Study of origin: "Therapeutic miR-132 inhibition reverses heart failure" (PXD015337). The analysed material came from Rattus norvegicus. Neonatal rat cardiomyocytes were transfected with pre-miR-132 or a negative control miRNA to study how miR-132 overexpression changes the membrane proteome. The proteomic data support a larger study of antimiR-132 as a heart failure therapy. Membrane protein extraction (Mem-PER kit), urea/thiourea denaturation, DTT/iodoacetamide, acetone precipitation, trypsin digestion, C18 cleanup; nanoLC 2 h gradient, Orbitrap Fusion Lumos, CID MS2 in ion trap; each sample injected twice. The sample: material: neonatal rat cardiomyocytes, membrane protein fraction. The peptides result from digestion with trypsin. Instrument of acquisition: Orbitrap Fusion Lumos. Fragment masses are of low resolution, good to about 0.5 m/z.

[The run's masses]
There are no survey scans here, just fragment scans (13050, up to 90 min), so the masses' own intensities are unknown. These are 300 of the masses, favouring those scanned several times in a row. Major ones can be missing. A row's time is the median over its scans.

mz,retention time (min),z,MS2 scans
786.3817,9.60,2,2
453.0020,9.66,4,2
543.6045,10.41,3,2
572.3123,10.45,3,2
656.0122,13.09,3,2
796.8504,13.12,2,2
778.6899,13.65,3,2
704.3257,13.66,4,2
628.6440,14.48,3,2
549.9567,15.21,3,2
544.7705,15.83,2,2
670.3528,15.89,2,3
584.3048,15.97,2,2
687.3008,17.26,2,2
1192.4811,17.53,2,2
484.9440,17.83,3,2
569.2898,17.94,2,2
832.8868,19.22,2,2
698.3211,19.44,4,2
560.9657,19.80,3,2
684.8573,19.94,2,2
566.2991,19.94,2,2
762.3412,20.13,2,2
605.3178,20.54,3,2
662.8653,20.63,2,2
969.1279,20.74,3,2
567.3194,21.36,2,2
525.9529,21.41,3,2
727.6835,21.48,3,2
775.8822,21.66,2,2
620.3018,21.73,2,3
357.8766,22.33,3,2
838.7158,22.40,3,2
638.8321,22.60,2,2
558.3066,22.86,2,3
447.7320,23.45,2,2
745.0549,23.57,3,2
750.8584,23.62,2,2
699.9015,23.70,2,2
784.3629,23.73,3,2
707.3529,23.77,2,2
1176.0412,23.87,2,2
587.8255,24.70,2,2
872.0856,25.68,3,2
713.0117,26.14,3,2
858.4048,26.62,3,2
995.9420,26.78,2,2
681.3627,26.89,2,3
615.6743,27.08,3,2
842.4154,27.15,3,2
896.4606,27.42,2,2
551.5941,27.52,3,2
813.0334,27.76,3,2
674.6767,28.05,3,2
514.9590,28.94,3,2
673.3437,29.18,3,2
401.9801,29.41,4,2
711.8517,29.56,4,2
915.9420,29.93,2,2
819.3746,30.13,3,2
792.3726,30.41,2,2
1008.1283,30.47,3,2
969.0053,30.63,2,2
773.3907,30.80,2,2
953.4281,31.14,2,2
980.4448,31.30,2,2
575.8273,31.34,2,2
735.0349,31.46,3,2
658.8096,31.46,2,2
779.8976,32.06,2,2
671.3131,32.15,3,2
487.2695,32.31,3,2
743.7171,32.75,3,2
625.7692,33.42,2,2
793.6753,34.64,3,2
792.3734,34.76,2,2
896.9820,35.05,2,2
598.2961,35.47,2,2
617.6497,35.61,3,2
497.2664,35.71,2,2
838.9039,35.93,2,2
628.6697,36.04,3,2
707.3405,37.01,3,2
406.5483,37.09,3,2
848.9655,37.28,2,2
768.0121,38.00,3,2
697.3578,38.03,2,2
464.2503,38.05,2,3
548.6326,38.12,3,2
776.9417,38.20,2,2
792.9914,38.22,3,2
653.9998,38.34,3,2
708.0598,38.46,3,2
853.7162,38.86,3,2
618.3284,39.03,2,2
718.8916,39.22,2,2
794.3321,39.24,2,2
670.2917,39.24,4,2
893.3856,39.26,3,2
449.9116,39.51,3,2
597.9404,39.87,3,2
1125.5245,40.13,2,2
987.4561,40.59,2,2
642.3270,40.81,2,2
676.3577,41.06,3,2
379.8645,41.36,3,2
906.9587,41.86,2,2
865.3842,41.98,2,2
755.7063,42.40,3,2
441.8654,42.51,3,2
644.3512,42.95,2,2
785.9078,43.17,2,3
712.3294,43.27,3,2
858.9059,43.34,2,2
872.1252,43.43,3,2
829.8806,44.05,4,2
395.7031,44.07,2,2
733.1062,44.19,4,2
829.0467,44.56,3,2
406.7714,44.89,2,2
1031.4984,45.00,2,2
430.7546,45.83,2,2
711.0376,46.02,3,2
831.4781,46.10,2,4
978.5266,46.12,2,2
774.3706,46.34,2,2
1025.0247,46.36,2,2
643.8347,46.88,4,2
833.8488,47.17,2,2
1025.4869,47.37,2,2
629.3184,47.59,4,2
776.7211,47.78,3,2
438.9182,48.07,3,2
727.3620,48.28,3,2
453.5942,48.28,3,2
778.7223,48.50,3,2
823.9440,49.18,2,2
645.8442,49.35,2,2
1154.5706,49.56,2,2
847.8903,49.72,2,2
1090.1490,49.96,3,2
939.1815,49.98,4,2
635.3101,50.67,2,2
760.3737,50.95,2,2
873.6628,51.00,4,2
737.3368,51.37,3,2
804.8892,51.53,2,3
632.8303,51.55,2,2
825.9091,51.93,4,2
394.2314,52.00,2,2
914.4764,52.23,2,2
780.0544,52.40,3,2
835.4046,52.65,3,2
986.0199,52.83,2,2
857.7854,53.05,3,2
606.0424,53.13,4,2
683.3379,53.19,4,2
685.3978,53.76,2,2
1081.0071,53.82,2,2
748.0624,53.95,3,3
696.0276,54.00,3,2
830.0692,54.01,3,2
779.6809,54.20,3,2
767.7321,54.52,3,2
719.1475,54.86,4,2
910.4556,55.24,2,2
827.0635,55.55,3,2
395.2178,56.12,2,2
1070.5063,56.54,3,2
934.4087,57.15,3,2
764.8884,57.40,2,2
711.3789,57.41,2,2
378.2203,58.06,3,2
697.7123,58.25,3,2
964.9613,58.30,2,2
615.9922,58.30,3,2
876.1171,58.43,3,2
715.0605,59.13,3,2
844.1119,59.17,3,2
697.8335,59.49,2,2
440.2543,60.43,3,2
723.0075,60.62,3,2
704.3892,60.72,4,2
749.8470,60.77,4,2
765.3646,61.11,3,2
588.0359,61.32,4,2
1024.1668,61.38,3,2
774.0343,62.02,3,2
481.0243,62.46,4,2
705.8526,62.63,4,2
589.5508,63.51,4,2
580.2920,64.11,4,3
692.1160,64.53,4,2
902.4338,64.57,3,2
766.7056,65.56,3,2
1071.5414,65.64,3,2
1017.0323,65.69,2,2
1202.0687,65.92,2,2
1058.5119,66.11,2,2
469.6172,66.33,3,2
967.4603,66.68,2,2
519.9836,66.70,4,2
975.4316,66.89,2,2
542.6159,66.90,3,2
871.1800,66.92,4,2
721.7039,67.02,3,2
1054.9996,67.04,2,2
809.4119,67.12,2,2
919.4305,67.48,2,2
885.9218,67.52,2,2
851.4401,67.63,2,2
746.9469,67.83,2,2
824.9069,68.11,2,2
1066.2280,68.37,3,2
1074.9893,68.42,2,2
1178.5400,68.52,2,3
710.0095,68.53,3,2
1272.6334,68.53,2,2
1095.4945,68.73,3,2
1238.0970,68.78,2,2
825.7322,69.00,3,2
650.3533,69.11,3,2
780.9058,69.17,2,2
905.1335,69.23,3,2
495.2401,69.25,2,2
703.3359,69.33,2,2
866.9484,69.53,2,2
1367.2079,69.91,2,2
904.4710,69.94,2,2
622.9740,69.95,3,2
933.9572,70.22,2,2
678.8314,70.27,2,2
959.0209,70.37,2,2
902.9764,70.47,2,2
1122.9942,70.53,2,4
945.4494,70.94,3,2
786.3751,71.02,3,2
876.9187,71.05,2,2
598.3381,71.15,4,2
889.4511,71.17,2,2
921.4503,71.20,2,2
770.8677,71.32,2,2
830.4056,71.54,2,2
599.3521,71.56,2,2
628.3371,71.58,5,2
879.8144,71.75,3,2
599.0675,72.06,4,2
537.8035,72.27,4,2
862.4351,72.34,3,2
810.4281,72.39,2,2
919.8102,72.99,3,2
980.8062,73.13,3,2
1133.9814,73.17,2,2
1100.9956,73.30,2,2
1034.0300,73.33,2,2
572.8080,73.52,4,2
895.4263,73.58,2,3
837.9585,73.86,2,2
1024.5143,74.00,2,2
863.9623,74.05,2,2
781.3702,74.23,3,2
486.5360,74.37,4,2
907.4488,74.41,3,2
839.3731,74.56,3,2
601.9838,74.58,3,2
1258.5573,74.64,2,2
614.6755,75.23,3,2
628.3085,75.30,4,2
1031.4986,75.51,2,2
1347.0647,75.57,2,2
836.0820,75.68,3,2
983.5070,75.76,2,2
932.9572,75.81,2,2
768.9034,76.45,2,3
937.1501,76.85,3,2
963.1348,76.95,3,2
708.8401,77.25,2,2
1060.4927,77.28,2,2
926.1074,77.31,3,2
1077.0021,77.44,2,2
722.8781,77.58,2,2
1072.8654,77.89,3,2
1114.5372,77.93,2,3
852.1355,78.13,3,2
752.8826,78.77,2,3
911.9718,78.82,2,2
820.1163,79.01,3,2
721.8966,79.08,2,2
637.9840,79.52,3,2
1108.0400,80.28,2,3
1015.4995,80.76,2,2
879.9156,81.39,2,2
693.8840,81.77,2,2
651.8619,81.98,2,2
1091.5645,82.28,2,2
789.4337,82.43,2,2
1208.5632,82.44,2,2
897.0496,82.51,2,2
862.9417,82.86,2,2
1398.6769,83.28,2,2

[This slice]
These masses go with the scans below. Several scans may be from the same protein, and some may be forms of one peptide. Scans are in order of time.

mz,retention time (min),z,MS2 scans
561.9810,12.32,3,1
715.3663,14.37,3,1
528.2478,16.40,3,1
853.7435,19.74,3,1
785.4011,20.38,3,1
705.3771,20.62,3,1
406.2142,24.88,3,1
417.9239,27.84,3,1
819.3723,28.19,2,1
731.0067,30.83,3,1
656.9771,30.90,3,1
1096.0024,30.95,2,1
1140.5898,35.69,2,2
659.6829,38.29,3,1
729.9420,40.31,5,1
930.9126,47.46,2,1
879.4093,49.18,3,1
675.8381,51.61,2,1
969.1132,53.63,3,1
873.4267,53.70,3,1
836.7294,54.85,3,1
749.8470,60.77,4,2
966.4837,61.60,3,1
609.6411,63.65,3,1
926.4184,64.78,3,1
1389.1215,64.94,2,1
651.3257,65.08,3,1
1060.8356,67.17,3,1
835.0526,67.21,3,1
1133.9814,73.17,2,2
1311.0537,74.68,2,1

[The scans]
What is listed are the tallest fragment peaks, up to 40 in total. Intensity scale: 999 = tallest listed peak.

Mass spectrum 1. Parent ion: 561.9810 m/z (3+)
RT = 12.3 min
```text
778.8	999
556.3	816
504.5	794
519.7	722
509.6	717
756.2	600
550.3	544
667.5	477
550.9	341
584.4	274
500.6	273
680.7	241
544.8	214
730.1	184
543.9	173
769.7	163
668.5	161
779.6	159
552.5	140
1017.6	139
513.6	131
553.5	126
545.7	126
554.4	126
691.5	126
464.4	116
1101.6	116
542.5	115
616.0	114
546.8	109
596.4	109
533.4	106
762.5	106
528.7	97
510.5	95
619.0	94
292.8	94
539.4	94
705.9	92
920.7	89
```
Matches: {"KPVEAAAPGTAEKLSSK": "99%"}
Interpreted peaks:
y16++ 778.8
prec-H2O+++ 556.3
y16+++ 519.7
y10++ 509.6
b7 667.5
y14++ 680.7
y11++ 544.8
y15++ 730.1
b16++ or y16-H2O++ 769.7
b7 M+1 668.5
y10 1017.6
b16+++ or y16-H2O+++ 513.6
y6 691.5
y13++ 616.0
b6 596.4
y7 762.5
y9 920.7

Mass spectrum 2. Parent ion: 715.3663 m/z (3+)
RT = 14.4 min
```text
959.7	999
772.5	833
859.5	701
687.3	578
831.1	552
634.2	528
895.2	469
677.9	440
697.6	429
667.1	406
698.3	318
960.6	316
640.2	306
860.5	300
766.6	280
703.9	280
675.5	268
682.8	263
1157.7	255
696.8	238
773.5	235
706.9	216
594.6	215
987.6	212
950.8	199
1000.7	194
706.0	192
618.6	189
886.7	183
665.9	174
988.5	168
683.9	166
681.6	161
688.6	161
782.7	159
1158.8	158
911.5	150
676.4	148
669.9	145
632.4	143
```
Matches: {"LIEKESQESLKSPEENQR": "99%"}
Interpreted peaks:
y16++ 959.7
y6 772.5
y7 859.5
b12++ 687.3
y14++ 831.1
y15++ 895.2
y17+++ or b12-H2O++ 677.9
y16+++ 640.2
y7 M+1 860.5
y13++ 766.6
y5 675.5
b10 1157.7
y6 M+1 773.5
y10++ 594.6
y8 987.6
y8 M+1 988.5
b10 M+1 1158.8
y5 M+1 676.4

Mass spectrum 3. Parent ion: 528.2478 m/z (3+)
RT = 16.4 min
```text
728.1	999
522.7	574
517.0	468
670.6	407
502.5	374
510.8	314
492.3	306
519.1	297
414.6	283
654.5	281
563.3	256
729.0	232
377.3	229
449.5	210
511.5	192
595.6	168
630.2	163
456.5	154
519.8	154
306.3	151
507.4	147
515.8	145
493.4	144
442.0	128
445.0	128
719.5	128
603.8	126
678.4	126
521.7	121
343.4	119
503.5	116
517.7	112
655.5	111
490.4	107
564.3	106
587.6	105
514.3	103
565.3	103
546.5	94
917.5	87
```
Matches: {"KDIRDYNDADMAR": "99%"}
Interpreted peaks:
y12++ 728.1
prec-H2O+++ 522.7
y11++ 670.6
b8++ 510.8
y4 492.3
y5 563.3
y3 377.3
b10++ 603.8
y6 678.4
y5 M+1 564.3
b9++ 546.5

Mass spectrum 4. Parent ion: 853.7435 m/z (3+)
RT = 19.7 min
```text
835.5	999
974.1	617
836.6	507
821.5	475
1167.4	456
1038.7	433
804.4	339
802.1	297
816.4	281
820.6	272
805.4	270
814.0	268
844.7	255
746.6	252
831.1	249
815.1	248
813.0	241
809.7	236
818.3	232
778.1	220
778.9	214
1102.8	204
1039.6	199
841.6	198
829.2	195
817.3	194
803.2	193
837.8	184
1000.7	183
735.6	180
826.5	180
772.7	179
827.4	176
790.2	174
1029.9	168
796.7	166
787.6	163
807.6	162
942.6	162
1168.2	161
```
Matches: {"LIEKESQESLRSPEEEDQEAGR": "90%"}
Interpreted peaks:
y17++ 974.1
y20++ 1167.4
y18++ 1038.7
y7 804.4
y14++ 802.1
b14++ 814.0
y19++ 1102.8
b17++ 1000.7

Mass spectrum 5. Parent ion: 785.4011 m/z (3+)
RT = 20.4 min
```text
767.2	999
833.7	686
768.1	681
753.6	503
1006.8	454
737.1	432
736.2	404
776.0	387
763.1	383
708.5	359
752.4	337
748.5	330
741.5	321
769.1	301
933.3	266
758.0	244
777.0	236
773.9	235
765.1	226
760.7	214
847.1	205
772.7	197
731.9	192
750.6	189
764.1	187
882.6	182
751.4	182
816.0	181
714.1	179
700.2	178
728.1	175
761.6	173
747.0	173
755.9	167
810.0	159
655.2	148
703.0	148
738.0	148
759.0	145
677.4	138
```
Matches: {"TLQFTAHRPAGQPQNVTTSGDK": "90%"}
Interpreted peaks:
y19++ 1006.8
y16++ 847.1
y17++ 882.6

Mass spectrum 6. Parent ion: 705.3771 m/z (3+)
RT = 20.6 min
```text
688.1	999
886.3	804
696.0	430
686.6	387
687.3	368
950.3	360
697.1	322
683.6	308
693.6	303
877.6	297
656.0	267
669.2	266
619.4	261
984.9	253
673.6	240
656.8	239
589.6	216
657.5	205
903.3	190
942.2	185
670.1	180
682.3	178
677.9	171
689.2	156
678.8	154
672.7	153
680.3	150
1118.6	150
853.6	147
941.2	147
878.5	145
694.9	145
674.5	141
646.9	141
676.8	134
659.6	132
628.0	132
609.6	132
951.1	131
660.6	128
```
Matches: {"SKQPRPQDHYVQLQVYK": "99%"}
Interpreted peaks:
y14++ 886.3
y15++ 950.3
y7 877.6
b11++ 669.2
b10++ 619.4
b16++ 984.9
y9++ 589.6
b15++ 903.3
b14++ 853.6
y7 M+1 878.5
y10++ 646.9

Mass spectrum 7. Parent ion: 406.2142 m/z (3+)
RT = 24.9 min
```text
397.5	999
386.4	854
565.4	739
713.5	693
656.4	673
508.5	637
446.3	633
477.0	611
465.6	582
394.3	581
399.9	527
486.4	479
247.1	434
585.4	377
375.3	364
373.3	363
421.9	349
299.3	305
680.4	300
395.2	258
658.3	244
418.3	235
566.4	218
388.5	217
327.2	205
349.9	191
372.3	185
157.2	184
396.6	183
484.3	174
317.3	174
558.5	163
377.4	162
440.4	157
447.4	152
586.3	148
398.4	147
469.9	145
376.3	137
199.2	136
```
Matches: {"ARADDELASLR": "99%"}
Interpreted peaks:
b7++ 386.4
y4 446.3
b9++ 465.6
y3 375.3
b8++ 421.9
b3 299.3
b6 658.3
y1-H2O 157.2
b7-H2O++ 377.4
y4 M+1 447.4

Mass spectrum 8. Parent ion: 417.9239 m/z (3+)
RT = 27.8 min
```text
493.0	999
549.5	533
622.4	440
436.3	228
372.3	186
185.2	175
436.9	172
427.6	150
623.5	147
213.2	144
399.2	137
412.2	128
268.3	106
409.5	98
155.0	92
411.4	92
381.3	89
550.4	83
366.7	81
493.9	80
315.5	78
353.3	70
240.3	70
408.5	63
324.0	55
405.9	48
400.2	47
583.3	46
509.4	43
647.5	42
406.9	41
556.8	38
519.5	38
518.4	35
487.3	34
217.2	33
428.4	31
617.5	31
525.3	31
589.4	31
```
Matches: {"GPILQLNNVKR": "99%"}
Interpreted peaks:
y8++ 493.0
y9++ 549.5
b6 622.4
y7++ 436.3
y6++ 372.3
b6 M+1 623.5
y10+++ 399.2
prec-H2O+++ 412.2
b3 268.3
b2 155.0
b4 381.3
y9+++ 366.7
a3 240.3
b5 509.4

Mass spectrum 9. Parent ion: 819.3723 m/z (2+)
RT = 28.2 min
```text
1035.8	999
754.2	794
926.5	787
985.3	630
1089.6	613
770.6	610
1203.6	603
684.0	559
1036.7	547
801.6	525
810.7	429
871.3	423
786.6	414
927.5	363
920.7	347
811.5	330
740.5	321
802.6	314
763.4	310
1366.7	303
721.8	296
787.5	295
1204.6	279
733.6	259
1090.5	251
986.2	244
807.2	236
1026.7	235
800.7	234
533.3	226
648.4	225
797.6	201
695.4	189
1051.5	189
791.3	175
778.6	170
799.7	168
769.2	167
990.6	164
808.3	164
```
Matches: {"TGLYNYYDDEKEK": "99%"}
Interpreted peaks:
y7 926.5
y8 1089.6
y9 1203.6
y10++ 684.0
prec-H2O++ 810.7
y7 M+1 927.5
y11++ 740.5
y6 763.4
y10 1366.7
y9 M+1 1204.6
y8 M+1 1090.5
y4 533.3
y5 648.4
b6-NH3 695.4
y12++ 769.2
b8 990.6

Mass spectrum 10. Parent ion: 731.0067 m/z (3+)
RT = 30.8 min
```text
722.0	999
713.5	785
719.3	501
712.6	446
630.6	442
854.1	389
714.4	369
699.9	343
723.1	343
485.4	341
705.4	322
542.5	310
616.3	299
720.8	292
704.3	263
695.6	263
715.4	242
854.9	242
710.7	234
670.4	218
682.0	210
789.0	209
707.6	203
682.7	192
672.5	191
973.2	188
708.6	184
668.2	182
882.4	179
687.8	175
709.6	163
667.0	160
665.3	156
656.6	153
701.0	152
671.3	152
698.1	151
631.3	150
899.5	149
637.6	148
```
Matches: {"TQESGLDTEETQDSQGPLQK": "60%", "another sequence or form": "40%"}
Interpreted peaks:
b16++ 854.1
y4 485.4
y5 542.5
b6 616.3
y6 670.4

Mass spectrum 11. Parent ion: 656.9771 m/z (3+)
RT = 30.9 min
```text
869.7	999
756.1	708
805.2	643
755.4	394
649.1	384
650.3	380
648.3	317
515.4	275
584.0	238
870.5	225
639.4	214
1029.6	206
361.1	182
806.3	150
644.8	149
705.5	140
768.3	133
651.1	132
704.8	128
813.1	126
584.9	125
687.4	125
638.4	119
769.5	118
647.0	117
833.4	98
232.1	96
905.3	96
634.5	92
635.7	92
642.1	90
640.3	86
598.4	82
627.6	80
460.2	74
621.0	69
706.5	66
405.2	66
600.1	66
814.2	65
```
Matches: {"C(cam)AEVTLEGQMYPGKGGGSK": "99%"}
Interpreted peaks:
y17++ 869.7
y16++ 805.2
y15++ 755.4
y13++ 648.3
y6-H2O 515.4
y12++ 584.0
y13-H2O++ 639.4
b3 361.1
prec-H2O+++ 651.1
y14++ 704.8
y8 687.4
y9-NH3 833.4
b2 232.1
y18++ 905.3
b11++ 642.1
b4 460.2
y5 405.2

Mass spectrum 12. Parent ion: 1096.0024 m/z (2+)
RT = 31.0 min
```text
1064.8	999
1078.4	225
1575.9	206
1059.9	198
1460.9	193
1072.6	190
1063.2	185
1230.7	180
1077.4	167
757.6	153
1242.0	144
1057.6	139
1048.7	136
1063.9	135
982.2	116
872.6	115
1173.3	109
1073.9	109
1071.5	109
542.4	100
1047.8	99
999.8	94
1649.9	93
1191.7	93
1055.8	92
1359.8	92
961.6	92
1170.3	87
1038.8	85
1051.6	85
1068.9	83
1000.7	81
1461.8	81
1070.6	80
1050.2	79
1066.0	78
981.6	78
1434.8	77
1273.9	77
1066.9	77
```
Matches: {"TQESGLDTEETQDSQGPLQK": "90%"}
Interpreted peaks:
y14 1575.9
y13 1460.9
b10-H2O 1072.6
y11 1230.7
y7 757.6
y8 872.6
y5 542.4
b15 1649.9
b11 1191.7
y12 1359.8
b9 961.6
y9 1000.7
y13 M+1 1461.8
y18++ 981.6
b13 1434.8

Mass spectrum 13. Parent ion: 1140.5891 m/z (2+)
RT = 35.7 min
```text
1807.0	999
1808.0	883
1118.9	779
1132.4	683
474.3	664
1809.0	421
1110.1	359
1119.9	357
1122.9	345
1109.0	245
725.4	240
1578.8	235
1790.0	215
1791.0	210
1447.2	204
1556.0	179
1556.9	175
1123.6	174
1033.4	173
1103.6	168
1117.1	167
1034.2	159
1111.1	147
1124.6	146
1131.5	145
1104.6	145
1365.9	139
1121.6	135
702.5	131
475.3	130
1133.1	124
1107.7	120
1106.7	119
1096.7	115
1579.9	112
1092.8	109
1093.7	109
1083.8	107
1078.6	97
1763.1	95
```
Matches: {"RGAGTPGQPGQVSQQELDTVVR": "60%", "another sequence or form": "40%"}
Interpreted peaks:
b18 1807.0
b18 M+1 1808.0
y4 474.3
b8 725.4
b16 1578.8
b18-NH3 1790.0
b18-NH3 M+1 1791.0
y14 1556.0
y14 M+1 1556.9
prec-H2O++ 1131.5
y6 702.5
y4 M+1 475.3
b12 1106.7
b16 M+1 1579.9
a12 1078.6

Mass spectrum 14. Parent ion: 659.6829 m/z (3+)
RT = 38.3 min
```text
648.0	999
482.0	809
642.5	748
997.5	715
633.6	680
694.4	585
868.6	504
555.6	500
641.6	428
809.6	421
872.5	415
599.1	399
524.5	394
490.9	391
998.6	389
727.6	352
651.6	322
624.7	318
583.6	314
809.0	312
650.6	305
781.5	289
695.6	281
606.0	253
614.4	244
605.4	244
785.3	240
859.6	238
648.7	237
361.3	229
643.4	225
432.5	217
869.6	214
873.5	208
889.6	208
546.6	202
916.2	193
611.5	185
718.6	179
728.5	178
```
Matches: {"VHIQSSQTVESSGLYTLK": "90%"}
Interpreted peaks:
b12++ 642.5
y9 997.5
y6 694.4
y8 868.6
b10++ 555.6
b11++ 599.1
y4 524.5
b9++ 490.9
y9 M+1 998.6
b14++ 727.6
b15++ 809.0
y7 781.5
y6 M+1 695.6
b16++ 859.6
y3 361.3
y8 M+1 869.6
b17++ 916.2
b14-H2O++ 718.6

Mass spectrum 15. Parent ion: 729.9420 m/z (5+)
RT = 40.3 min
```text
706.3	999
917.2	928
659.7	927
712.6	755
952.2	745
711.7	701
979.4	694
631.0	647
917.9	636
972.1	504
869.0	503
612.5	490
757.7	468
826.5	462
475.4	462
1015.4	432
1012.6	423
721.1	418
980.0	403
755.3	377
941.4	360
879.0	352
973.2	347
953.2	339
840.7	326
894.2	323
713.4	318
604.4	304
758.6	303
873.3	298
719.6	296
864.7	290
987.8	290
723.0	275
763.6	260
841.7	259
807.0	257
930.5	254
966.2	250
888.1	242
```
Matches: {"RPGTSLVDADDTFHHQVRDDIFSSSEEEGKDR": "90%"}
Interpreted peaks:
b6 612.5
b8 826.5
y4 475.4
b10 1012.6
y5 604.4
y20+++ 807.0

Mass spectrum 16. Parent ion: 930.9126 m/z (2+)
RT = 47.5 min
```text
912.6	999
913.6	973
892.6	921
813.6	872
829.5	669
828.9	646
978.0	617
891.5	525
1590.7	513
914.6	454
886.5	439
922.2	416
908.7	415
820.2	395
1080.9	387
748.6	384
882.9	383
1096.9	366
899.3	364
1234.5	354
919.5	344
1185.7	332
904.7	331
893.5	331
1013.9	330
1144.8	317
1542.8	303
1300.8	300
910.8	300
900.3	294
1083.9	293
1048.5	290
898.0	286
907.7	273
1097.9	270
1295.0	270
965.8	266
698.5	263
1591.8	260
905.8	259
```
Matches: {"KAAPSTAADEGWDNQNW": "99%"}
Interpreted peaks:
b9 813.6
y14 1590.7
prec-H2O++ 922.2
y10 1234.5
y7 919.5
b12 1185.7
b15 1542.8
b13 1300.8
y8 1048.5
b8 698.5
y14 M+1 1591.8

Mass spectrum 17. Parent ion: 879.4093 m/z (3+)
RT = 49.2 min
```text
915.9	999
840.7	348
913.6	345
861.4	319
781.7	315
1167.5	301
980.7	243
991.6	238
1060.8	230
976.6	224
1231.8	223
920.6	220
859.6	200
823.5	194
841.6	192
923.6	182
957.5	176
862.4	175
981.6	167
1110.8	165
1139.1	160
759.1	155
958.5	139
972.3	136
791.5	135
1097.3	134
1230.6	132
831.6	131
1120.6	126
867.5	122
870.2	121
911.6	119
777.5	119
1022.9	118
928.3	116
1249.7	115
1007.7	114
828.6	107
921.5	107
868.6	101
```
Matches: {"SLQKENQEPLGYEEAEDQMLER": "99%"}
Interpreted peaks:
y14++ 840.7
b20++ 1167.5
y8 991.6
b21++ 1231.8
y7 920.6
b14++ 823.5
b16++ 923.6
b8 957.5
b19++ 1110.8
b13++ 759.1
y6 791.5
y9 1120.6
y10 1249.7
b7 828.6
y7 M+1 921.5

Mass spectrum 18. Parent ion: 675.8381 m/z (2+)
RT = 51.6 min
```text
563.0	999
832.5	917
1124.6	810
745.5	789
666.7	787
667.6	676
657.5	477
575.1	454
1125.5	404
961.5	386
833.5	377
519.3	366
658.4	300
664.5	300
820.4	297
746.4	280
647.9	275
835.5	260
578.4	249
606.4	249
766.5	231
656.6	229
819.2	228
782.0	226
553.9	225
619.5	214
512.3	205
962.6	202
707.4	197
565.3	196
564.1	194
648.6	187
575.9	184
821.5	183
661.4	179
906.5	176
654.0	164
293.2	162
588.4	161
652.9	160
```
Matches: {"LLYESPEWASR": "99%"}
Interpreted peaks:
y9++ 563.0
y7 832.5
y9 1124.6
y6 745.5
prec-H2O++ 666.7
y9 M+1 1125.5
y8 961.5
y7 M+1 833.5
y4 or b4 519.3
y6 M+1 746.4
a5 578.4
b5 606.4
y9-H2O++ 553.9
y10++ 619.5
y8 M+1 962.6
b5-H2O 588.4

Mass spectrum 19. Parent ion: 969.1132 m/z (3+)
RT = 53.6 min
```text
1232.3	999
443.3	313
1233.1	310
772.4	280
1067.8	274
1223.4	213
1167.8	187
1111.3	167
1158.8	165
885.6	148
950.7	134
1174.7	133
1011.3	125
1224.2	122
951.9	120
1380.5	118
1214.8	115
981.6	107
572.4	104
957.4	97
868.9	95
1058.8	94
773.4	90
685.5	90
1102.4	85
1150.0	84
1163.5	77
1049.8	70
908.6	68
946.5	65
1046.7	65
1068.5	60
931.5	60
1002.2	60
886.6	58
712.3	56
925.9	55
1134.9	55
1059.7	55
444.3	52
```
Matches: {"KNPSTEEMEEESTDENGLLSLEPAQK": "90%"}
Interpreted peaks:
b22++ 1232.3
y4 443.3
y7 772.4
b19++ 1067.8
b21++ 1167.8
b20++ 1111.3
b21-H2O++ 1158.8
y8 885.6
b18++ 1011.3
b25++ or y25-H2O++ 1380.5
y9-NH3 981.6
y5 572.4
b15++ 868.9
b19-H2O++ 1058.8
y7 M+1 773.4
y6 685.5
b18-H2O++ 1002.2
y8 M+1 886.6
b16++ 925.9
y4 M+1 444.3

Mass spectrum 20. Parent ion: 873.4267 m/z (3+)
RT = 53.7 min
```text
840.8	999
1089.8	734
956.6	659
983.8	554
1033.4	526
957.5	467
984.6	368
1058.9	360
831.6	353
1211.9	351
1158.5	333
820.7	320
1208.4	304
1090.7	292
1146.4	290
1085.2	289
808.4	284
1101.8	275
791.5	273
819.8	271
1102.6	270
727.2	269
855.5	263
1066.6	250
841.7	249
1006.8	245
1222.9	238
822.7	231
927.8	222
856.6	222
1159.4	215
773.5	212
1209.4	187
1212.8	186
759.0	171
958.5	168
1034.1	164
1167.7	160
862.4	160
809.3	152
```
Matches: {"SLQKENQEPLGYEEAEDQILER": "90%"}
Interpreted peaks:
y14++ 831.6
b20++ 1158.5
b19++ 1101.8
b21++ 1222.9
y6 773.5
b13++ 759.0
b10 1167.7

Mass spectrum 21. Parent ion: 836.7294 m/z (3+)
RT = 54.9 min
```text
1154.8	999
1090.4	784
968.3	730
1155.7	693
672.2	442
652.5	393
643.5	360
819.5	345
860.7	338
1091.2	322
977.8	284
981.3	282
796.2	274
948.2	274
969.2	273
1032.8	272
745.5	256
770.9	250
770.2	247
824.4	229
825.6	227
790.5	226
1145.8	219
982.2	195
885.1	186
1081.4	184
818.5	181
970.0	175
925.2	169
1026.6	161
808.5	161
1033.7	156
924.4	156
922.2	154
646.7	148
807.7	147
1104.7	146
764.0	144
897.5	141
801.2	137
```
Matches: {"SLEDESQETFGPLEKENAESLR": "99%"}
Interpreted peaks:
y20++ 1154.8
y19++ 1090.4
y17++ 968.3
y12++ 672.2
y11++ 643.5
y15++ 860.7
y14++ 796.2
y18++ 1032.8
y13++ 745.5
y20+++ 770.2
y7 818.5
y16++ 924.4

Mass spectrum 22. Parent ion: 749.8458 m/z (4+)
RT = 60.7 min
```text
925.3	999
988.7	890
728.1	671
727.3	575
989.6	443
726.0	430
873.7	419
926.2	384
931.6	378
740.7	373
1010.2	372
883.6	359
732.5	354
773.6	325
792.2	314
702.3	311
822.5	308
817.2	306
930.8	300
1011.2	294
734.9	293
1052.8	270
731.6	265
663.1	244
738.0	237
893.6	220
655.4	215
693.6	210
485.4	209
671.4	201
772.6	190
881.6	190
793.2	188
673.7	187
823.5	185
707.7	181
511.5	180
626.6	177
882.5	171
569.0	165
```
Matches: {"FREFLEAQDDYEPSWSLQDKYSSR": "90%"}
Interpreted peaks:
y16++ 988.7
y12++ 727.3
y18+++ 726.0
y14++ 873.7
y7 or b21+++ 883.6
y13++ 792.2
y17+++ 702.3
b6 822.5
y15++ 930.8
y17++ 1052.8
b7 893.6
y12+++ 485.4
b12++ 772.6
b6 M+1 823.5
b8++ 511.5
b9++ 569.0

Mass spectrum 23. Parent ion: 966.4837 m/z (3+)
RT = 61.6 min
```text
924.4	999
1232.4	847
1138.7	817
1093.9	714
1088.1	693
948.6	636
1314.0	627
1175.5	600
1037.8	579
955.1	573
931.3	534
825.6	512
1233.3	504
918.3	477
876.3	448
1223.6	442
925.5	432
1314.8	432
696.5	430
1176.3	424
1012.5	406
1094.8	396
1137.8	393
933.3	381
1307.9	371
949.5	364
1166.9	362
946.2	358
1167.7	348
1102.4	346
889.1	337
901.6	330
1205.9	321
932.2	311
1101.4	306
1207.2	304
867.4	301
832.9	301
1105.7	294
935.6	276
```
Matches: {"TGLYNYYDDEKEKLQLVEMPLAHK": "99%"}
Interpreted peaks:
y8 924.4
y20++ 1232.4
y18++ 1093.9
y21++ 1314.0
y19++ 1175.5
y9 1037.8
b15++ 931.3
y7 825.6
y8 M+1 925.5
y6 696.5
y17++ 1012.5
b22++ 1307.9
b14++ 867.4
y14++ 832.9
b9 1105.7

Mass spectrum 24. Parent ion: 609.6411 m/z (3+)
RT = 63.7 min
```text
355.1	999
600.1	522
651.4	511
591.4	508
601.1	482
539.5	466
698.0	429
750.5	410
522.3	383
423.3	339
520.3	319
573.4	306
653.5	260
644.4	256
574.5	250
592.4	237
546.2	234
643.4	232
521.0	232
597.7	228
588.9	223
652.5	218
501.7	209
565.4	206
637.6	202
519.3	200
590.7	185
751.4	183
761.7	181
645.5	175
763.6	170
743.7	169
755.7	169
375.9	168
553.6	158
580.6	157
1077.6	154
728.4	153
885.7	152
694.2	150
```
Matches: {"TKAAFENWEVEVTFR": "99%"}
Interpreted peaks:
y5 651.4
b9++ 539.5
y6 750.5
y4 522.3
y3 423.3
b11++ 653.5
b11-H2O++ 644.4
b10++ 588.9
y5 M+1 652.5
b5 519.3
y9++ 590.7
y6 M+1 751.4
y6++ 375.9
b9 1077.6
y11++ 728.4

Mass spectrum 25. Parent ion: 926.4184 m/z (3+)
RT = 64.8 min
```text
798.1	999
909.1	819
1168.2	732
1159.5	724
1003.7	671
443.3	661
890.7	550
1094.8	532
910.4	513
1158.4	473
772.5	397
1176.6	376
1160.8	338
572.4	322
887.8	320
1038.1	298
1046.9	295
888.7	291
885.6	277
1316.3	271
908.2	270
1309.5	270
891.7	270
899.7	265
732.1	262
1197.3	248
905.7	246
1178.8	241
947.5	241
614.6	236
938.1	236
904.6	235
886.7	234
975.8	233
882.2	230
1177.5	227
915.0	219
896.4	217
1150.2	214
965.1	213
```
Relative to scan 19, this peptide measures about 128.08 Da lighter. Recurring here: scan 19's y4, y5, y7 and y8. Moved by the same mass, divided by the ion's charge: scan 19's b19++ to 1003.7 (b18++ here), b20++ to 1046.9 (b19++ here), b22++ to 1168.2 (b21++ here).
Matches: {"NPSTEEMEEESTDENGLLSLEPAQK": "60%", "another sequence or form": "40%"}
Interpreted peaks:
b21++ 1168.2
b10-NH3 or b21-H2O++ 1159.5
b18++ 1003.7
y4 443.3
b16++ 890.7
b20-H2O++ 1094.8
y7 772.5
b10 1176.6
y5 572.4
b19-H2O++ 1038.1
b19++ 1046.9
y8 885.6
b24++ 1316.3
b17-H2O++ 938.1
b10 M+1 1177.5

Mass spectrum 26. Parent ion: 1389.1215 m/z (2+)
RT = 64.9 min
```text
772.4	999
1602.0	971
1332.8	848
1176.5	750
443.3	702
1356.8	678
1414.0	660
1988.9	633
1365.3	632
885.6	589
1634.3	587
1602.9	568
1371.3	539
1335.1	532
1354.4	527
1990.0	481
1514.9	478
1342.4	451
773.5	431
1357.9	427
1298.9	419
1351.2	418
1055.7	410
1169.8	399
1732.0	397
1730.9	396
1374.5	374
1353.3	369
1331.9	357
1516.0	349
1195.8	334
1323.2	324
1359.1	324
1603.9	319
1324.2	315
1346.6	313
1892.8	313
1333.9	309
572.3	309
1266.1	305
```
Compared with scan 19, the neutral mass is about 128.09 Da lighter. Shared peaks include that scan's y4, y5, y7 and y8.
Matches: {"NPSTEEMEEESTDENGLLSLEPAQK": "99%"}
Interpreted peaks:
y7 772.4
y15 1602.0
b10 1176.5
y4 443.3
y13 1414.0
y18 1988.9
y8 885.6
y15 M+1 1602.9
y18 M+1 1990.0
y14 1514.9
y7 M+1 773.5
y12 1298.9
y10 1055.7
y11 1169.8
y16 M+1 1732.0
y16 1730.9
y14 M+1 1516.0
b17 1892.8
y5 572.3

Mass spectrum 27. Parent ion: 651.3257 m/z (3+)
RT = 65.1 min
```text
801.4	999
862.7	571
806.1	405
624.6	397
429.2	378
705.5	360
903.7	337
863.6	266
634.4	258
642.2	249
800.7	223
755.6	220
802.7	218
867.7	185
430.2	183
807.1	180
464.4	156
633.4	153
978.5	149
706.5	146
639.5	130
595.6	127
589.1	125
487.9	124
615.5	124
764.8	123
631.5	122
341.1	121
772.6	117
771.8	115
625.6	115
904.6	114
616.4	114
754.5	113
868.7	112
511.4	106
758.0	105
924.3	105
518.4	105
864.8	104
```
Matches: {"KMGFPSNIVDSAAENMIK": "90%"}
Interpreted peaks:
b12++ 624.6
y6 705.5
b17++ 903.7
y5 634.4
b4 464.4
y9 978.5
y6 M+1 706.5
b11++ 589.1
b9++ 487.9
b12-H2O++ 615.5
b15-H2O++ 772.6

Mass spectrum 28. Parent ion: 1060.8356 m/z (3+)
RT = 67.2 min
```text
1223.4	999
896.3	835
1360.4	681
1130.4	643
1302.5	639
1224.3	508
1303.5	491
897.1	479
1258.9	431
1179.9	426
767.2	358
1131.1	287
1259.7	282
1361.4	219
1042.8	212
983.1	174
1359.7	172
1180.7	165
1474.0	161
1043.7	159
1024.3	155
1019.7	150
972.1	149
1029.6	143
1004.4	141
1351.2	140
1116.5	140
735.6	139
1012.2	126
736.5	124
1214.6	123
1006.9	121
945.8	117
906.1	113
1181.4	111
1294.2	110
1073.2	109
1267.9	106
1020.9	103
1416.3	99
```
Matches: {"FSDLDSASVDSDMYDLPKKEDALLYQSK": "90%"}
Interpreted peaks:
y21++ 1223.4
y19++ 1130.4
y23++ 1302.5
y22++ 1258.9
y20++ or b21++ 1179.9
b14++ or y13++ 767.2
y26+++ or b26+++ 983.1
y24++ 1359.7
y26++ or b26++ 1474.0
y27+++ or b27+++ 1012.2
y15++ 906.1
y25++ 1416.3

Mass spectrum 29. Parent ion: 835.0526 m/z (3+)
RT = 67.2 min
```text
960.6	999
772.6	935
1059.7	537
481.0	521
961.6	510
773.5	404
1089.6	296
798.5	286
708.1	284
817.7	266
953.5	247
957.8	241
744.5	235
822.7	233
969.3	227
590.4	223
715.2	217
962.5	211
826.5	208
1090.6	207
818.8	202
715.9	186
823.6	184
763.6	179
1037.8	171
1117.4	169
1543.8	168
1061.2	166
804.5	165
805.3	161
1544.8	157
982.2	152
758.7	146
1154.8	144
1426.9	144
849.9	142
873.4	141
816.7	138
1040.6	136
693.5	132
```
Against scan 22, this peptide measures about 493.22 Da lighter. The peaks in common include that scan's b6 and b12++. Shifted by that mass, divided by the ion's charge: scan 22's y12++ to 481.0 (y8++ here).
Matches: {"FREFLEAQDDYEPSWSLQDK": "90%"}
Interpreted peaks:
y8 960.6
b12++ 772.6
y8++ 481.0
y8 M+1 961.6
y9 1089.6
b11++ 708.1
y16-H2O++ 953.5
b15++ 957.8
b6 822.7
y5 590.4
y9 M+1 1090.6
b12-H2O++ 763.6
b12 1543.8
b6-H2O 804.5
b12 M+1 1544.8
b5 693.5

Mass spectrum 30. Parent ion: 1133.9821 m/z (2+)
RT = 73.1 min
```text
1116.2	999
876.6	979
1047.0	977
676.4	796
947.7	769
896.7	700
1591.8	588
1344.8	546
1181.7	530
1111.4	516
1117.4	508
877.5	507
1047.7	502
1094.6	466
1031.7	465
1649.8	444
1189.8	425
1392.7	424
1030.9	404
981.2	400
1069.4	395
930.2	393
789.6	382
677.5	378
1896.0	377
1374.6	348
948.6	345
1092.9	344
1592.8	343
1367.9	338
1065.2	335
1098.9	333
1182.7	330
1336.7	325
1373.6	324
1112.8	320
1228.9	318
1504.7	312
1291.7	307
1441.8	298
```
Matches: {"NQESC(cam)GSC(cam)YSFASLGMLEAR": "99%"}
Interpreted peaks:
y8 876.6
y6 676.4
y9 947.7
y14 1591.8
y12 1344.8
y11 1181.7
y8 M+1 877.5
y10 1094.6
b9-NH3 1069.4
y7 789.6
y6 M+1 677.5
y17 1896.0
y9 M+1 948.6
y14 M+1 1592.8
y11 M+1 1182.7
b12-H2O 1373.6
y13 1504.7

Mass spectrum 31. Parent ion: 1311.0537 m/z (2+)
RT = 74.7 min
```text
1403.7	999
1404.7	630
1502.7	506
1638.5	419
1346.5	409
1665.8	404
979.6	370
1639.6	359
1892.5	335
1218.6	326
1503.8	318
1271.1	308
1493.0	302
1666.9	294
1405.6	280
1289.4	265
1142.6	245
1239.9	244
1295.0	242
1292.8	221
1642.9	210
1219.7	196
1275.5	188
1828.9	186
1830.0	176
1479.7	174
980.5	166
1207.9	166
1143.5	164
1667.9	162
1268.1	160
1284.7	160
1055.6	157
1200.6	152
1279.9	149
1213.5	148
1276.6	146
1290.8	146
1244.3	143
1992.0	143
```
Matches: {"YYSSEYYYVGGFYGGC(cam)NEALMK": "90%"}
Interpreted peaks:
y13 1403.7
y13 M+1 1404.7
y14 1502.7
y12 1346.5
y15 1665.8
y9 979.6
b9 1218.6
y14 M+1 1503.8
y15 M+1 1666.9
y11 1289.4
y10 1142.6
b13 1642.9
b9 M+1 1219.7
b10 1275.5
y16 1828.9
y16 M+1 1830.0
b12 1479.7
y9 M+1 980.5
y10 M+1 1143.5
b9-H2O 1200.6
b10 M+1 1276.6
y17 1992.0

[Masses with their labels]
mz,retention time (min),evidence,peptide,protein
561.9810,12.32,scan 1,KPVEAAAPGTAEKLSSK,Serpinh1
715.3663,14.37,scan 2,LIEKESQESLKSPEENQR,Nes
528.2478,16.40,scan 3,KDIRDYNDADMAR,Mesd
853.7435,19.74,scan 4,LIEKESQESLRSPEEEDQEAGR,Nes
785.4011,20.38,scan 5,TLQFTAHRPAGQPQNVTTSGDK,Arfgap1
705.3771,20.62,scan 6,SKQPRPQDHYVQLQVYK,Mcam
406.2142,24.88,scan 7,ARADDELASLR,Nes
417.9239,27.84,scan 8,GPILQLNNVKR,Mcam
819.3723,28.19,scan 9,TGLYNYYDDEKEK,Serpinh1
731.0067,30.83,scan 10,TQESGLDTEETQDSQGPLQK (uncertain),"Nes, if the peptide is right"
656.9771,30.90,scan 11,C(cam)AEVTLEGQMYPGKGGGSK,Mesd
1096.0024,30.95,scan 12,TQESGLDTEETQDSQGPLQK,Nes
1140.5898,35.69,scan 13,RGAGTPGQPGQVSQQELDTVVR (uncertain),"Lman1, if the peptide is right"
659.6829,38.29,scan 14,VHIQSSQTVESSGLYTLK,Mcam
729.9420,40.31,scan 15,RPGTSLVDADDTFHHQVRDDIFSSSEEEGKDR,Emd
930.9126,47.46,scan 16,KAAPSTAADEGWDNQNW,Arfgap1
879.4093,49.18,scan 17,SLQKENQEPLGYEEAEDQMLER,Nes
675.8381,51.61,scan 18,LLYESPEWASR,Tap1
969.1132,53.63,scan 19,KNPSTEEMEEESTDENGLLSLEPAQK,Mcam
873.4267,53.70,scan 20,SLQKENQEPLGYEEAEDQILER,Nes
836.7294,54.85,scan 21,SLEDESQETFGPLEKENAESLR,Nes
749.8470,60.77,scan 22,FREFLEAQDDYEPSWSLQDKYSSR,Arfgap1
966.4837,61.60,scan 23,TGLYNYYDDEKEKLQLVEMPLAHK,Serpinh1
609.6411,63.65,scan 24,TKAAFENWEVEVTFR,Lman1
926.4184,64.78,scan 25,NPSTEEMEEESTDENGLLSLEPAQK (uncertain),"Mcam, if the peptide is right"
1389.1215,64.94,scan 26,NPSTEEMEEESTDENGLLSLEPAQK,Mcam
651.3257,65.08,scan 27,KMGFPSNIVDSAAENMIK,Sucla2
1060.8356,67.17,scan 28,FSDLDSASVDSDMYDLPKKEDALLYQSK,Emd
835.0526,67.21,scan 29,FREFLEAQDDYEPSWSLQDK,Arfgap1
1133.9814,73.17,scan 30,NQESC(cam)GSC(cam)YSFASLGMLEAR,Ctsc
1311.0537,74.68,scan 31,YYSSEYYYVGGFYGGC(cam)NEALMK,Ctsc

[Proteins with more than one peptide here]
- Scans 1, 9 and 23: 3 peptides of Serpin H1 (Serpinh1, P29457). These scans cover residues 22-38 and 239-262 of its 417 residues.
- Scans 2, 4, 7, 12, 17, 20 and 21: 7 peptides of Nestin (Nes, P21263). These scans cover residues 54-64, 513-532, 718-739, 784-805, 828-867 and 1049-1070 of its 1893 residues. Scan 10 may belong here too.
- Scans 3 and 11: 2 peptides of LRP chaperone MESD (Mesd, Q5U2R7). These scans cover residues 44-56 and 171-189 of its 224 residues.
- Scans 5, 16, 22 and 29: 4 peptides of ADP-ribosylation factor GTPase-activating protein 1 (Arfgap1, Q62848). These scans cover residues 83-106, 141-162 and 399-415 of its 415 residues.
- Scans 6, 8, 14, 19 and 26: 5 peptides of Cell surface glycoprotein MUC18 (Mcam, Q9EPF2). These scans cover residues 120-136, 190-207, 289-314 and 391-401 of its 648 residues. Scan 25 may belong here too.
- Scans 15 and 28: 2 peptides of Emerin (Emd, Q63190). These scans cover residues 62-89 and 120-151 of its 260 residues.
- Scans 30 and 31: 2 peptides of Dipeptidyl peptidase 1 (Ctsc, P80067). These scans cover residues 250-269 and 339-360 of its 462 residues.